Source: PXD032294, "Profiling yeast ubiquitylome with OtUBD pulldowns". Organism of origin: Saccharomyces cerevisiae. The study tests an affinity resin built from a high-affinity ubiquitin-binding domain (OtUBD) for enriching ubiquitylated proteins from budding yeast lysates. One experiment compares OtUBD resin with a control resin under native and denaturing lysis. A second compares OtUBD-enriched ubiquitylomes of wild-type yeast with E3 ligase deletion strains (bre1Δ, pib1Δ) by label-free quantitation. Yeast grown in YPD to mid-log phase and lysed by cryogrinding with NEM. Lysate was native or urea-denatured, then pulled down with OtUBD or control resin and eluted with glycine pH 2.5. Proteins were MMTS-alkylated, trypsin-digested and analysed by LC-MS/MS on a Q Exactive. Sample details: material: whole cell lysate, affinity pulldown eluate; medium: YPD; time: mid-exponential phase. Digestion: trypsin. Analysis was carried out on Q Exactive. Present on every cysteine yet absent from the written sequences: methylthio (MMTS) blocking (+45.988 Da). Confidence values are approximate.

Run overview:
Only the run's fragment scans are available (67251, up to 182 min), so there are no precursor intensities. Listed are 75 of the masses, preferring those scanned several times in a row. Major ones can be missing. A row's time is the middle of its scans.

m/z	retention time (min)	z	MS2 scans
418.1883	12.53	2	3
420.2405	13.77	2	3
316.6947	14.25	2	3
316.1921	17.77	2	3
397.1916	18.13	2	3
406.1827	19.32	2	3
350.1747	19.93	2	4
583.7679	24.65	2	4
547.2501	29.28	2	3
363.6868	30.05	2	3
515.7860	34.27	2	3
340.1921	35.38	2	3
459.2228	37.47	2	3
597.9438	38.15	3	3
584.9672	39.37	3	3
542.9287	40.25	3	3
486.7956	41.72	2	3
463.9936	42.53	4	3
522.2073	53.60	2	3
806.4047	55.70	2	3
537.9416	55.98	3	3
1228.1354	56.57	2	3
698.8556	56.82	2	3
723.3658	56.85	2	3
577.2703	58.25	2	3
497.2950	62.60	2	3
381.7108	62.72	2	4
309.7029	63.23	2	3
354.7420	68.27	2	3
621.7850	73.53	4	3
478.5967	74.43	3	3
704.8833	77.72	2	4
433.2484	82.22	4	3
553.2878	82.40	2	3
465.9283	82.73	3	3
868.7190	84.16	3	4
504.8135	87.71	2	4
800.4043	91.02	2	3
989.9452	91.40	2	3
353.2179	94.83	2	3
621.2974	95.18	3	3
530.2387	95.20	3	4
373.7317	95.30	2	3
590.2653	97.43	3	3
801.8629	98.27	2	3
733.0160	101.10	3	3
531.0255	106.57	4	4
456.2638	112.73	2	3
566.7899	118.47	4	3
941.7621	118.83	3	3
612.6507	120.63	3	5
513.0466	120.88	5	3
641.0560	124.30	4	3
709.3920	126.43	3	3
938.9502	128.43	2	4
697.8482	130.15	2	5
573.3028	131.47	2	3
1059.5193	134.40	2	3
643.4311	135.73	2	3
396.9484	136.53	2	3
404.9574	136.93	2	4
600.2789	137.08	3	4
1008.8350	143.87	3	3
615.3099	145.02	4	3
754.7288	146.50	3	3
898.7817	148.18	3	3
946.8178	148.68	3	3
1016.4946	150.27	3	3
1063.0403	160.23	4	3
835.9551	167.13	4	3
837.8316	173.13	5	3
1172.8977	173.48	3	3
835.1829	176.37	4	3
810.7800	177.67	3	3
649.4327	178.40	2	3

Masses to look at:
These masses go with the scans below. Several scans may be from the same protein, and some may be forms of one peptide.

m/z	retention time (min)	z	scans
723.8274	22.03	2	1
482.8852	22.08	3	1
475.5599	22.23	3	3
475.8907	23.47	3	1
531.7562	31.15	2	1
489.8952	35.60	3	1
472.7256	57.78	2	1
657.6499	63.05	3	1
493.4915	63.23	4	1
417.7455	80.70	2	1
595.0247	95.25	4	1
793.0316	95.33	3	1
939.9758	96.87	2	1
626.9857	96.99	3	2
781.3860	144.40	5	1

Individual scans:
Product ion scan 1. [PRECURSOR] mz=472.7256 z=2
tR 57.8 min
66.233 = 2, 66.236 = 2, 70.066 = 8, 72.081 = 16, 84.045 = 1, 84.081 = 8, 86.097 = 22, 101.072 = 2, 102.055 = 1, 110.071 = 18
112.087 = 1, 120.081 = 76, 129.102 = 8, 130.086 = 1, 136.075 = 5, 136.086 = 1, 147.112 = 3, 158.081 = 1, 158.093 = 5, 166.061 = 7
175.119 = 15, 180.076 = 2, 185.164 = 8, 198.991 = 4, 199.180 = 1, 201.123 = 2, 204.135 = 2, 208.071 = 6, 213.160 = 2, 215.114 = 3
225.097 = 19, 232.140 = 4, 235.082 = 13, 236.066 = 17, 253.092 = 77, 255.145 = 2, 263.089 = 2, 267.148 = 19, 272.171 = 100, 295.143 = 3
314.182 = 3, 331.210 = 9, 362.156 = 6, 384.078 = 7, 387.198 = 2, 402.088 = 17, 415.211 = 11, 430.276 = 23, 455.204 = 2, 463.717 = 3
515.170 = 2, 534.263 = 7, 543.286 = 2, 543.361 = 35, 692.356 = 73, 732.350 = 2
Matched peaks: y1+ +R 175.119; y2+ +G 232.140; y3+ +V 331.210; y4+ +V 430.276; y5+ +I 543.361; y6+ +C 692.356; y7++ +H 415.211; b2+ +DH 253.092; b3+ +C 402.088; b4+ +I 515.170; y1-NH3+ 158.093; y2-NH3+ 215.114; y3-NH3+ 314.182; b2-H2O+ 235.082; b3-H2O+ 384.078; a2+ 225.097; parent-H2O++ 463.717; int(IV-CO) 185.164; int(IV) 213.160; int(CI) 263.089; int(CIV) 362.156; V immonium 72.081; L/I immonium 86.097; H immonium 110.071; R-NH3 immonium 112.087
Putative peptide: DHCIVVGR
Chance of being right: 99%

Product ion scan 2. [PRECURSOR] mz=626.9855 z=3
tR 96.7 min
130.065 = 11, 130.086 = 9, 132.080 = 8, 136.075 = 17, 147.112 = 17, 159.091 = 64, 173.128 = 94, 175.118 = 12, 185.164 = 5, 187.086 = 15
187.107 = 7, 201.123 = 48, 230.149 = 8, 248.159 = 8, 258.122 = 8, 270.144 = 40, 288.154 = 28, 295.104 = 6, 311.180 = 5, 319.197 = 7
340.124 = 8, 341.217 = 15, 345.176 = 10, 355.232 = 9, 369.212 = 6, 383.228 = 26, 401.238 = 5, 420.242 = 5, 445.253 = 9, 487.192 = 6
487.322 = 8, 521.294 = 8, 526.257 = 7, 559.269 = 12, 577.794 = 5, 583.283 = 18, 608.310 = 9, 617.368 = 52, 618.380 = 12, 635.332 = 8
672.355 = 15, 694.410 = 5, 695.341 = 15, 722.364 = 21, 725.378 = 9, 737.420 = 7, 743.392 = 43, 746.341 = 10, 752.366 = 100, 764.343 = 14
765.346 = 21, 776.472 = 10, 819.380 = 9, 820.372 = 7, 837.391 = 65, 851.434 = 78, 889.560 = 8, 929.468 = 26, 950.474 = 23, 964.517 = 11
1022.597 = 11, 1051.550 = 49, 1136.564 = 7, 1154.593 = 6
Matched peaks: y1+ +K 147.112; y2+ +T 248.159; y3+ +A 319.197; y4+ +T 420.242; y5+ +T 521.294; y6+ +N 635.332; y7+ +S 722.364; y8+ +D 837.391; y9+ +L 950.474; y10+ +W 1136.564; b5+ 559.269; b6+ +I 672.355; b7+ +A 743.392; b8+ +W 929.468; y1-NH3+ 130.086; y2-H2O+ 230.149; y8-H2O+ 819.380; y8-NH3+ 820.372; b7-H2O+ 725.378; W immonium 159.091
Putative peptide: KAEETIAWLDSNTTATK
Chance of being right: 99%

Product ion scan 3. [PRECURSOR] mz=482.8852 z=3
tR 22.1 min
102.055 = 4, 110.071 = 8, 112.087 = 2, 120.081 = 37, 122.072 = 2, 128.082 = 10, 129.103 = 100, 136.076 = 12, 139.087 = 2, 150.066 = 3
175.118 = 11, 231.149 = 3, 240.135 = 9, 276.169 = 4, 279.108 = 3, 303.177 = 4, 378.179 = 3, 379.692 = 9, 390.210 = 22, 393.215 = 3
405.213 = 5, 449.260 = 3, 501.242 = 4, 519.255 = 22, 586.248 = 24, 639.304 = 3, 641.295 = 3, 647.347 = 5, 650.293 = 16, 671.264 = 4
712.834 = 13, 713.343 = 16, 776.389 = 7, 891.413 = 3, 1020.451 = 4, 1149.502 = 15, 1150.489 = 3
Matched peaks: y1+ +R 175.118; y2+ +Q 303.177; y3+ +S 390.210; y4+ +E 519.255; y5+ +K 647.347; y6+ +E 776.389; y7+ +D 891.413; y8+ +E 1020.451; y9++ +E[Cation:Na] 586.248; y10++ +K 650.293; b2+ +FK 276.169; b5+ +E[Cation:Na]ED 671.264; y4-H2O+ 501.242; y6-H2O++ 379.692; y10-H2O++ 641.295; E immonium 102.055; R-NH3 immonium 112.087; F immonium 120.081
Putative peptide: FKEEDEKESQR with a sodium ion in place of a proton (+21.982 Da); the site is not settled
Chance of being right: 90%

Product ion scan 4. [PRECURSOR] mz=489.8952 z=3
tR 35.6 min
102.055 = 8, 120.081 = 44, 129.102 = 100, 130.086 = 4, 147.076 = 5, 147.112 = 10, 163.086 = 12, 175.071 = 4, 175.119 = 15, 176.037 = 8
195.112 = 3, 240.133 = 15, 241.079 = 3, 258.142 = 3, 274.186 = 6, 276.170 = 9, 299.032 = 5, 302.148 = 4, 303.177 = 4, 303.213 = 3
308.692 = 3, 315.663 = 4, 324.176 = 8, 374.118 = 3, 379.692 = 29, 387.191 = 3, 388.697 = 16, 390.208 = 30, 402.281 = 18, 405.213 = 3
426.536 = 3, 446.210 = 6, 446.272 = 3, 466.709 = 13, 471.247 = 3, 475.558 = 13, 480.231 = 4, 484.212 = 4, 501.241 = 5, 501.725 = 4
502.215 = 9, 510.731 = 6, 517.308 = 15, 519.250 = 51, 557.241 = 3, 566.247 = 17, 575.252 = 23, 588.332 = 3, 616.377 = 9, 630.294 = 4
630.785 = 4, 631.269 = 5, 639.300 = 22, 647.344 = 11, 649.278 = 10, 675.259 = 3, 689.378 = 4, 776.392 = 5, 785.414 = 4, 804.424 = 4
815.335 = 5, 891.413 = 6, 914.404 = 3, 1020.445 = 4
Relative to scan 3, the neutral mass is about 21.03 Da heavier. Recurring here: that scan's y1+, y2+, y3+, y4+, y5+, y6+ and y7+.
Matched peaks: y1+ +R 175.119; y2+ +Q 303.177; y3+ +S 390.208; y4+ +E 519.250; y5+ +K 647.344; y5++ 324.176; y6+ +E 776.392; y6++ 388.697; y7+ +D 891.413; y7++ 446.210; y8++ +E 510.731; y9++ +E 575.252; y10++ +K 639.300; y10+++ 426.536; y4-H2O+ 501.241; y5-NH3++ 315.663; y6-H2O++ 379.692; y8-H2O++ 501.725; y8-NH3++ 502.215; y9-H2O++ 566.247; y10-H2O++ 630.294; y10-NH3++ 630.785; b2-NH3+ 302.148; b5-NH3+ 675.259; a1+ 163.086; int(KE-H2O) 240.133; int(KE) 258.142; int(EED) 374.118; E immonium 102.055; F immonium 120.081
Putative peptide: [Carbamyl]-FKEEDEKESQR
Chance of being right: 90%

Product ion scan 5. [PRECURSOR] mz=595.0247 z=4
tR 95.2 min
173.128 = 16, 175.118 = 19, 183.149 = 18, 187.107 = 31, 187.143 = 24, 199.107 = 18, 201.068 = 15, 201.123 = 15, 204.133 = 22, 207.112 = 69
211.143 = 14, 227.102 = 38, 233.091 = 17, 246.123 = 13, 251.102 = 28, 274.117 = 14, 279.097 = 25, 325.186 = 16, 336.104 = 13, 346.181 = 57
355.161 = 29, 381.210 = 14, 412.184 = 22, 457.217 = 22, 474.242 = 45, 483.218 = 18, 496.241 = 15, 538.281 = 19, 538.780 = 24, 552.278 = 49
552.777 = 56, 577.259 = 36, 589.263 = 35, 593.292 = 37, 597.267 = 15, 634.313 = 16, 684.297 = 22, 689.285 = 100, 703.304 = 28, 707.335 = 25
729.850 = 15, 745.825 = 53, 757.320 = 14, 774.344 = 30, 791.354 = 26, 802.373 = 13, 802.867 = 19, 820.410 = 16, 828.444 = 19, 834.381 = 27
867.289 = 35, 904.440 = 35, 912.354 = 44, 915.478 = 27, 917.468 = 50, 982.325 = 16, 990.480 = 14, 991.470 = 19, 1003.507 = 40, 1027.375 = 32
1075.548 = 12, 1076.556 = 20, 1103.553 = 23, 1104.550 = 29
Matched peaks: y1+ +R 175.118; y3+ +GN 346.181; y4+ +Q 474.242; y5+ +D 589.263; y6+ +N 703.304; y7+ +A 774.344; b3+ +SCV 336.104; b12++ 689.285; b13++ +I 745.825; b14++ +I 802.373; y4-NH3+ 457.217; y7-NH3+ 757.320
Putative peptide: SCVAHFSNDRVDIIANDQGNR
Chance of being right: 90%

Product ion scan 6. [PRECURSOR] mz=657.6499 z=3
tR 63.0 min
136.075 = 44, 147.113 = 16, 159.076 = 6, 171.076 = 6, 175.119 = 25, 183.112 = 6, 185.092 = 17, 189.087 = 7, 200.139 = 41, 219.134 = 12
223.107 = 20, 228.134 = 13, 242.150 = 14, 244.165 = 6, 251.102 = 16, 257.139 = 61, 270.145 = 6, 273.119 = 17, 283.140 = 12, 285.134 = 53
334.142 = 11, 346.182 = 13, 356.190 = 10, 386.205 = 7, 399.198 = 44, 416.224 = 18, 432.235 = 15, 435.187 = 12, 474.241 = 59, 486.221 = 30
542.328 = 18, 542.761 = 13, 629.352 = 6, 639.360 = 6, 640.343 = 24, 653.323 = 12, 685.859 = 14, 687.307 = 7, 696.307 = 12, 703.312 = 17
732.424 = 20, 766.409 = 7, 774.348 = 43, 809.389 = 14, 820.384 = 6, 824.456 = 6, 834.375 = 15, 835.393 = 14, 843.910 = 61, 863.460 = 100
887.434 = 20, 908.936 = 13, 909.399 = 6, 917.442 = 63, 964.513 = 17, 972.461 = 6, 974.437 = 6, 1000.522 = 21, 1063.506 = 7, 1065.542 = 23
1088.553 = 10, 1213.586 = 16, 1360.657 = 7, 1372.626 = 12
Against scan 5, this peptide measures about 406.14 Da lighter. Shared peaks include scan 5's y1+, y3+, y4+, y6+ and y7+. Moved by the same mass, divided by the ion's charge: scan 5's b12++ to 486.221 (b8++ here), b13++ to 542.761 (b9++ here).
Matched peaks: y1+ +R 175.119; y3+ +GN 346.182; y4+ +Q 474.241; y6+ +ND 703.312; y7+ +A 774.348; y8+ +I 887.434; y9+ +I 1000.522; y12++ +RVD 685.859; y15++ +SND 843.910; y16++ +F 917.442; b2+ +HF 285.134; b8++ 486.221; b9++ +I 542.761; y15-NH3++ 835.393; y16-NH3++ 908.936; a2+ 257.139
Putative peptide: HFSNDRVDIIANDQGNR
Chance of being right: 99%

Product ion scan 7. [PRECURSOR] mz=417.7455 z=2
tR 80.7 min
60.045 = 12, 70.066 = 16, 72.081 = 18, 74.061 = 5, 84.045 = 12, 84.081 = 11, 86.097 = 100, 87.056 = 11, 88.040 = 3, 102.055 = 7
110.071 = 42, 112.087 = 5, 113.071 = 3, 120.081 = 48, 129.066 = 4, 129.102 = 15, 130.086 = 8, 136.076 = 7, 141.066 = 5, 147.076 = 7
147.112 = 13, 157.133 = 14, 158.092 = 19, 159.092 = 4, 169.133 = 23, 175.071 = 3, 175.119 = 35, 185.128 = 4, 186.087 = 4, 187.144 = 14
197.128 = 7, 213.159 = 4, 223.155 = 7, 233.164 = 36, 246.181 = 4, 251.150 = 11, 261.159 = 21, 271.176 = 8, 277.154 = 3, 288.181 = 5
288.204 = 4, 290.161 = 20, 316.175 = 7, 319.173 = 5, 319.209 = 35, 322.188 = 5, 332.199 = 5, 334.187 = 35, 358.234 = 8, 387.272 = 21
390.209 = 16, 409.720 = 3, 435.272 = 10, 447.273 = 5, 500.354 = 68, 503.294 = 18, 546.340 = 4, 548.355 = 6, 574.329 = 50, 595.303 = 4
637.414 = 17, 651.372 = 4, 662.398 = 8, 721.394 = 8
Matched peaks: y1+ +R 175.119; y3+ +SG 319.173; y4+ +A 390.209; y5+ +L 503.294; y6+ +A 574.329; y7+ +F 721.394; b2+ +LF 261.159; b3+ +A 332.199; y1-NH3+ 158.092; a2+ 233.164; S immonium 60.045; L/I immonium 86.097; R-NH3 immonium 112.087; F immonium 120.081
Putative peptide: LFALASGR
Chance of being right: 99%

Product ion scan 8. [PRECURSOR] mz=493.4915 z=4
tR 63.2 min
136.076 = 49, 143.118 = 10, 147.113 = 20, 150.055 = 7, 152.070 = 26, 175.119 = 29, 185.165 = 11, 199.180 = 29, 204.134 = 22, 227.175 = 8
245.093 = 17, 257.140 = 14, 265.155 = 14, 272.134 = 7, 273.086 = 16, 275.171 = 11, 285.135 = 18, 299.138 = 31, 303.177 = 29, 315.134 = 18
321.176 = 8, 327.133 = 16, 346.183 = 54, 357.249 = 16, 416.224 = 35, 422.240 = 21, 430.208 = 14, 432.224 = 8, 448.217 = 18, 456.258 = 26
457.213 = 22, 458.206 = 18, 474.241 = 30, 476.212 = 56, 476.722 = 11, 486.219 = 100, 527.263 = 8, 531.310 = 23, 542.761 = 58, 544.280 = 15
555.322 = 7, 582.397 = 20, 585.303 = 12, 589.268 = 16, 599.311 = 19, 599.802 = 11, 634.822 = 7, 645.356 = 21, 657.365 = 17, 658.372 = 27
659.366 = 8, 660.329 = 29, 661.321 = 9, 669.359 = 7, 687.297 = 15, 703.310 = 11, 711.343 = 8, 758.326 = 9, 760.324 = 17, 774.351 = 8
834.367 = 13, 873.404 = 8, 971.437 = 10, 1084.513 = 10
Same neutral mass as scan 6, in a different charge state and at about the same time. Shared peaks include that scan's b2+, b9++, y1+, y3+, y4+, y6+ and y7+.
Matched peaks: y1+ +R 175.119; y3+ +GN 346.183; y4+ +Q 474.241; y5+ +D 589.268; y6+ +N 703.310; y7+ +A 774.351; b2+ +HF 285.135; b8+ 971.437; b9+ +I 1084.513; b9++ 542.761; b11++ +IA 634.822; y2-NH3+ 272.134; y4-NH3+ 457.213; a2+ 257.140
Putative peptide: HFSNDRVDIIANDQGNR
Chance of being right: 99%

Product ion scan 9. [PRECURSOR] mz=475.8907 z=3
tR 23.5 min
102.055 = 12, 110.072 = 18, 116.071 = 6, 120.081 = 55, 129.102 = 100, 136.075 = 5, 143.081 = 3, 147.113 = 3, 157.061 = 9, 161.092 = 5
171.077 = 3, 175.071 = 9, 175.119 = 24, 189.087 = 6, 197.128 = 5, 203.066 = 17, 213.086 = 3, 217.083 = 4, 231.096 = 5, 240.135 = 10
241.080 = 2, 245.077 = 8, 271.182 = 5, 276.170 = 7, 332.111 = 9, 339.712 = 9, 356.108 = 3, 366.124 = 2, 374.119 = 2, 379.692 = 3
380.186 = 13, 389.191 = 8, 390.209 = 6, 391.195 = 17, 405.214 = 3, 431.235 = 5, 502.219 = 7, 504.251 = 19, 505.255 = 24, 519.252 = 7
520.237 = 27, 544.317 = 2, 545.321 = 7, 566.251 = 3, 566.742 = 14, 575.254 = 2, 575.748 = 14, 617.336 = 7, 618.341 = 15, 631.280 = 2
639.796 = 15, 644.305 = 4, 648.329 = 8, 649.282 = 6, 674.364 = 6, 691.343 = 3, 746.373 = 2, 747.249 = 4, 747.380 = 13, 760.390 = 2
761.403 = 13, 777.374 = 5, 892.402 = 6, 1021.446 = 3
Compared with scan 3, this peptide measures about 20.98 Da lighter. The peaks in common include that scan's b2+ and y1+. Shifted by that mass, divided by the ion's charge: that scan's y9++ to 575.748, y10++ to 639.796.
Matched peaks: y1+ +R 175.119; y3+ +SQ[Deamidated] 391.195; y4+ +E 520.237; y5+ +K 648.329; y6+ +E 777.374; y6++ 389.191; y7+ +D 892.402; y8+ +E 1021.446; y9++ +E 575.748; y10++ +K 639.796; b2+ +FK 276.170; b3+ +E 405.214; b5+ +ED 649.282; y6-H2O++ 380.186; y9-H2O++ 566.742; b5-H2O+ 631.280; int(EED-H2O) 356.108; int(EED) 374.119; E immonium 102.055; F immonium 120.081
Putative peptide: FKEEDEKESQ[Deamidated]R
Chance of being right: 90%

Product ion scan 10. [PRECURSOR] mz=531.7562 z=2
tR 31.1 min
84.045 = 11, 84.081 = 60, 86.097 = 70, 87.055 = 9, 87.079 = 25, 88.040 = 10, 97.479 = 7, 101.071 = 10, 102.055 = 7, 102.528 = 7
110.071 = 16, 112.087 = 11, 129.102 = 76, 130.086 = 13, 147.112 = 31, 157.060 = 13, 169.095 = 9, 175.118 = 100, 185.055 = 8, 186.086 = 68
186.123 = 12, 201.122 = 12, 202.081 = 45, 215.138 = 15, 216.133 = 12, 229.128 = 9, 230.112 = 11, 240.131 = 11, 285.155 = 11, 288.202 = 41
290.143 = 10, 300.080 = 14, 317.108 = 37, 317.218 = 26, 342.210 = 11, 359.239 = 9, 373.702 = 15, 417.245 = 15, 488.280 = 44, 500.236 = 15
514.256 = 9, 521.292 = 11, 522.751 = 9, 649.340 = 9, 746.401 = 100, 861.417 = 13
Matched peaks: y1+ +K 147.112; y5+ 521.292; y6+ +Q 649.340; y7+ +P 746.401; y7++ 373.702; y8+ +D 861.417; b2+ +SN 202.081; b3+ +D 317.108; y1-H2O+ 129.102; y1-NH3+ 130.086; y2-H2O+ 216.133; b2-NH3+ 185.055; b3-NH3+ 300.080; parent-H2O++ 522.751; Q-NH3 immonium 84.045; K-NH3 immonium 84.081; L/I immonium 86.097; N immonium 87.055; D immonium 88.040; Q immonium 101.071
Putative peptide: SNDPQSSLSK
Chance of being right: 99%

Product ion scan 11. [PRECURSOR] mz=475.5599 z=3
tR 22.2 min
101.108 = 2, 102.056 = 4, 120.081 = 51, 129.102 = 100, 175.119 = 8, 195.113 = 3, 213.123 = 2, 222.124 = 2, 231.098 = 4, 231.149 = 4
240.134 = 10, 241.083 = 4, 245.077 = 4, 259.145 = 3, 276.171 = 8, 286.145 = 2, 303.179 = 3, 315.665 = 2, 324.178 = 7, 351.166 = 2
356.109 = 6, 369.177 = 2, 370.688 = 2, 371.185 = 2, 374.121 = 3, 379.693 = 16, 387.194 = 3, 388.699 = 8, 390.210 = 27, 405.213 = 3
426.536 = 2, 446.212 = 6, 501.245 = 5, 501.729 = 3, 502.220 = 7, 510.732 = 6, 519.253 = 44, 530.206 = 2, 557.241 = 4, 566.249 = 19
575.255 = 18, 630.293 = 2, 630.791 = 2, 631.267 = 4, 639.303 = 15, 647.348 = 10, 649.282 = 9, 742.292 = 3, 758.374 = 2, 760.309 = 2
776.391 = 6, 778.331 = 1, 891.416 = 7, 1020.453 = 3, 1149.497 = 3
Against scan 9, the neutral mass is about 0.99 Da lighter. The peaks in common include that scan's b2+, b3+, b5+ and y1+. Shifted by that mass, divided by the ion's charge: that scan's y3+ to 390.210, y4+ to 519.253, y5+ to 647.348, y6+ to 776.391, y6++ to 388.699.
Matched peaks: y1+ +R 175.119; y2+ +Q 303.179; y3+ +S 390.210; y4+ +E 519.253; y5+ +K 647.348; y5++ 324.178; y6+ +E 776.391; y6++ 388.699; y7+ +D 891.416; y7++ 446.212; y8+ +E 1020.453; y8++ 510.732; y9+ +E 1149.497; y9++ 575.255; y10++ +K 639.303; y10+++ 426.536; b2+ +FK 276.171; b3+ +E 405.213; b5+ +ED 649.282; b6+ +E 778.331; y4-H2O+ 501.245; y5-NH3++ 315.665; y6-H2O+ 758.374; y6-H2O++ 379.693; y8-H2O++ 501.729; y9-H2O++ 566.249; y10-H2O++ 630.293; y10-NH3++ 630.791; b2-NH3+ 259.145; b5-H2O+ 631.267; b6-H2O+ 760.309; int(ED) 245.077; int(EED-H2O) 356.109; int(EED) 374.121; K immonium 101.108; E immonium 102.056; F immonium 120.081
Putative peptide: FKEEDEKESQR
Chance of being right: 99%

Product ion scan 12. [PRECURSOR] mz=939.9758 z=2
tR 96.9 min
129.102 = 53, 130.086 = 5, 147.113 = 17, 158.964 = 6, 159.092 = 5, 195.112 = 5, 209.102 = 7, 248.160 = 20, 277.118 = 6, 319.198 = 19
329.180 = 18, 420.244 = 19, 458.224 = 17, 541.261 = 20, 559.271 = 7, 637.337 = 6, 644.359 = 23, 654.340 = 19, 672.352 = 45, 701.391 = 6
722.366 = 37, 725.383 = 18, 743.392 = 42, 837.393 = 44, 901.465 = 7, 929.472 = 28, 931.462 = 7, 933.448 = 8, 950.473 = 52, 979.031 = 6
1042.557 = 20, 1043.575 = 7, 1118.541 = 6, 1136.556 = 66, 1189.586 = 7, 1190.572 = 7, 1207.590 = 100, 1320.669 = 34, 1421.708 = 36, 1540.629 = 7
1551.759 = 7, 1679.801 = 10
Same neutral mass as scan 2, at another charge and at about the same time. The peaks in common include scan 2's y1+, y2+, y3+, y4+, y7+, y8+, y9+ and y10+.
Matched peaks: y1+ +K 147.113; y2+ +T 248.160; y3+ +A 319.198; y4+ +T 420.244; y7+ +SNT 722.366; y8+ +D 837.393; y9+ +L 950.473; y10+ +W 1136.556; y11+ +A 1207.590; y12+ +I 1320.669; y15+ +EET 1679.801; b3+ +KAE 329.180; b4+ +E 458.224; b5+ +T 559.271; b6+ +I 672.352; b7+ +A 743.392; b8+ +W 929.472; b9+ +L 1042.557; y1-H2O+ 129.102; y1-NH3+ 130.086; y9-NH3+ 933.448; y10-H2O+ 1118.541; y11-H2O+ 1189.586; y11-NH3+ 1190.572; b5-H2O+ 541.261; b6-H2O+ 654.340; b7-H2O+ 725.383; a6+ 644.359; parent-NH3++ 931.462; W immonium 159.092
Putative peptide: KAEETIAWLDSNTTATK
Chance of being right: 99%

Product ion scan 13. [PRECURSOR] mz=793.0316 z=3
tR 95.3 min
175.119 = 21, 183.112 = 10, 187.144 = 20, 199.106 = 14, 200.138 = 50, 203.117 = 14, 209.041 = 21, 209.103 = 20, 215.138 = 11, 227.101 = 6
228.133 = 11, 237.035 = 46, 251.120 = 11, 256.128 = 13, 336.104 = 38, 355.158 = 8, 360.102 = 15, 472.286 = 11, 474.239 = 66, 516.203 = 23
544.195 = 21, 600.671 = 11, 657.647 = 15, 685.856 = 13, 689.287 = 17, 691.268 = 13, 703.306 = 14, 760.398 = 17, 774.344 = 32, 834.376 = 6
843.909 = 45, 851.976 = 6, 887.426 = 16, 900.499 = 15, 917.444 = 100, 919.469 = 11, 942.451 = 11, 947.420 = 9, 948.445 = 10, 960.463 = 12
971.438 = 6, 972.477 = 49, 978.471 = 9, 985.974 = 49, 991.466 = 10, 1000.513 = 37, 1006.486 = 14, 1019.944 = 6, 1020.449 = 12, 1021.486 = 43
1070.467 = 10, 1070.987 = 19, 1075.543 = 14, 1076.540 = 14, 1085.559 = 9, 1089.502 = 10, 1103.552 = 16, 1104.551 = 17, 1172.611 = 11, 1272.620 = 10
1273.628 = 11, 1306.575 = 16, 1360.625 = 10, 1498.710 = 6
The same neutral mass as scan 5, in a different charge state and at about the same time. Recurring here: that scan's b3+, b12++, y1+, y4+, y6+ and y7+.
Matched peaks: y1+ +R 175.119; y4+ +QGN 474.239; y6+ +ND 703.306; y7+ +A 774.344; y8+ +I 887.426; y9+ +I 1000.513; y12++ +RVD 685.856; y15++ +SND 843.909; y16++ +F 917.444; y17++ +H 985.974; y18++ +A 1021.486; b2+ +SC 237.035; b3+ +V 336.104; b5+ +AH 544.195; b6+ +F 691.268; b12++ 689.287; a2+ 209.041; a5+ 516.203; int(AH) 209.103
Putative peptide: SCVAHFSNDRVDIIANDQGNR
Chance of being right: 99%

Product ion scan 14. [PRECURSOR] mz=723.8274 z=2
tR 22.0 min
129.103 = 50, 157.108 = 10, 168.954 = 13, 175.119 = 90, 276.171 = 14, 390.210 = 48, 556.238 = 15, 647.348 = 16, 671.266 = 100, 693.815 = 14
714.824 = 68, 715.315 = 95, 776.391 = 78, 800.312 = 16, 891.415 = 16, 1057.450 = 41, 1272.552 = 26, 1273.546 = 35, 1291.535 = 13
Same neutral mass as scan 3, in a different charge state and at about the same time. Recurring here: scan 3's b2+, b5+, y1+, y3+, y5+, y6+ and y7+.
Matched peaks: y1+ +R 175.119; y3+ +SQ 390.210; y5+ +KE 647.348; y6+ +E 776.391; y7+ +D 891.415; b2+ +FK 276.171; b4+ +E[Cation:Na]E 556.238; b5+ +D 671.266; b6+ +E 800.312; b8+ +KE 1057.450; y1-H2O+ 157.108; parent-H2O++ 714.824; parent-NH3++ 715.315
Putative peptide: FKEEDEKESQR with a sodium ion in place of a proton (+21.982 Da); the site is not settled
Chance of being right: 90%

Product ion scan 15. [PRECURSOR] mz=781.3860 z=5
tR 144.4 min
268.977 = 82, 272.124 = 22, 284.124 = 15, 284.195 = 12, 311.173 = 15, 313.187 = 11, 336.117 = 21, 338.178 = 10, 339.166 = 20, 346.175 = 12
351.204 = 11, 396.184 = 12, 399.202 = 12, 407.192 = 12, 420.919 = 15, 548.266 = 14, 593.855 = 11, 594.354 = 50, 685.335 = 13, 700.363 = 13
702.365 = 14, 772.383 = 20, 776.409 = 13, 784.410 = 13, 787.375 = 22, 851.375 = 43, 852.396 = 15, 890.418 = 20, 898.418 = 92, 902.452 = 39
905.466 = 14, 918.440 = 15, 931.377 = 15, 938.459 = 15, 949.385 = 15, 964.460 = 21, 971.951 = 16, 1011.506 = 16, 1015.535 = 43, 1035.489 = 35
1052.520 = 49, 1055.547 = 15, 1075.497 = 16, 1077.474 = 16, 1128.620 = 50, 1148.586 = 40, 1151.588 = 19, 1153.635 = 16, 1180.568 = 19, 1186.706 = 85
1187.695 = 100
Matched peaks: none
Putative peptide: no confident match

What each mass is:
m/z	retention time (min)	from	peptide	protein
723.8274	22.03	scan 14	FKEEDEKESQR, carrying a sodium ion in place of a proton (+21.982 Da) at an undetermined site	SSA2 (or a close relative)
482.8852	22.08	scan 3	FKEEDEKESQR with a sodium ion in place of a proton (+21.982 Da) (unlocalised)	SSA2 (or a close relative)
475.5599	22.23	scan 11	FKEEDEKESQR	SSA2 (or a close relative)
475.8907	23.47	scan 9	FKEEDEKESQ[Deamidated]R	SSA2 (or a close relative)
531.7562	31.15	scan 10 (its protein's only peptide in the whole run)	SNDPQSSLSK	NUT2 (rests on one peptide)
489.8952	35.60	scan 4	[Carbamyl]-FKEEDEKESQR	SSA2 (or a close relative)
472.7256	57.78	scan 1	DHCIVVGR	NOP1
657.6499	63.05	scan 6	HFSNDRVDIIANDQGNR	SSA2
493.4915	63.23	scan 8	HFSNDRVDIIANDQGNR	SSA2
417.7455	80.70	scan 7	LFALASGR	PWP2
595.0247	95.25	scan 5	SCVAHFSNDRVDIIANDQGNR	SSA2
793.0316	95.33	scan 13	SCVAHFSNDRVDIIANDQGNR	SSA2
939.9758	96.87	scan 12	KAEETIAWLDSNTTATK	SSA2
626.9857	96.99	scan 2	KAEETIAWLDSNTTATK	SSA2
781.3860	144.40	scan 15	unknown	-

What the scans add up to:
- Scans 2, 3, 4, 5, 6, 8, 9, 11, 12, 13 and 14: 4 peptides of Heat shock protein SSA2 (SSA2, P10592). These scans cover residues 14-34, 522-532 and 568-584 of its 639 residues. 1 of the peptides could also come from a close relative.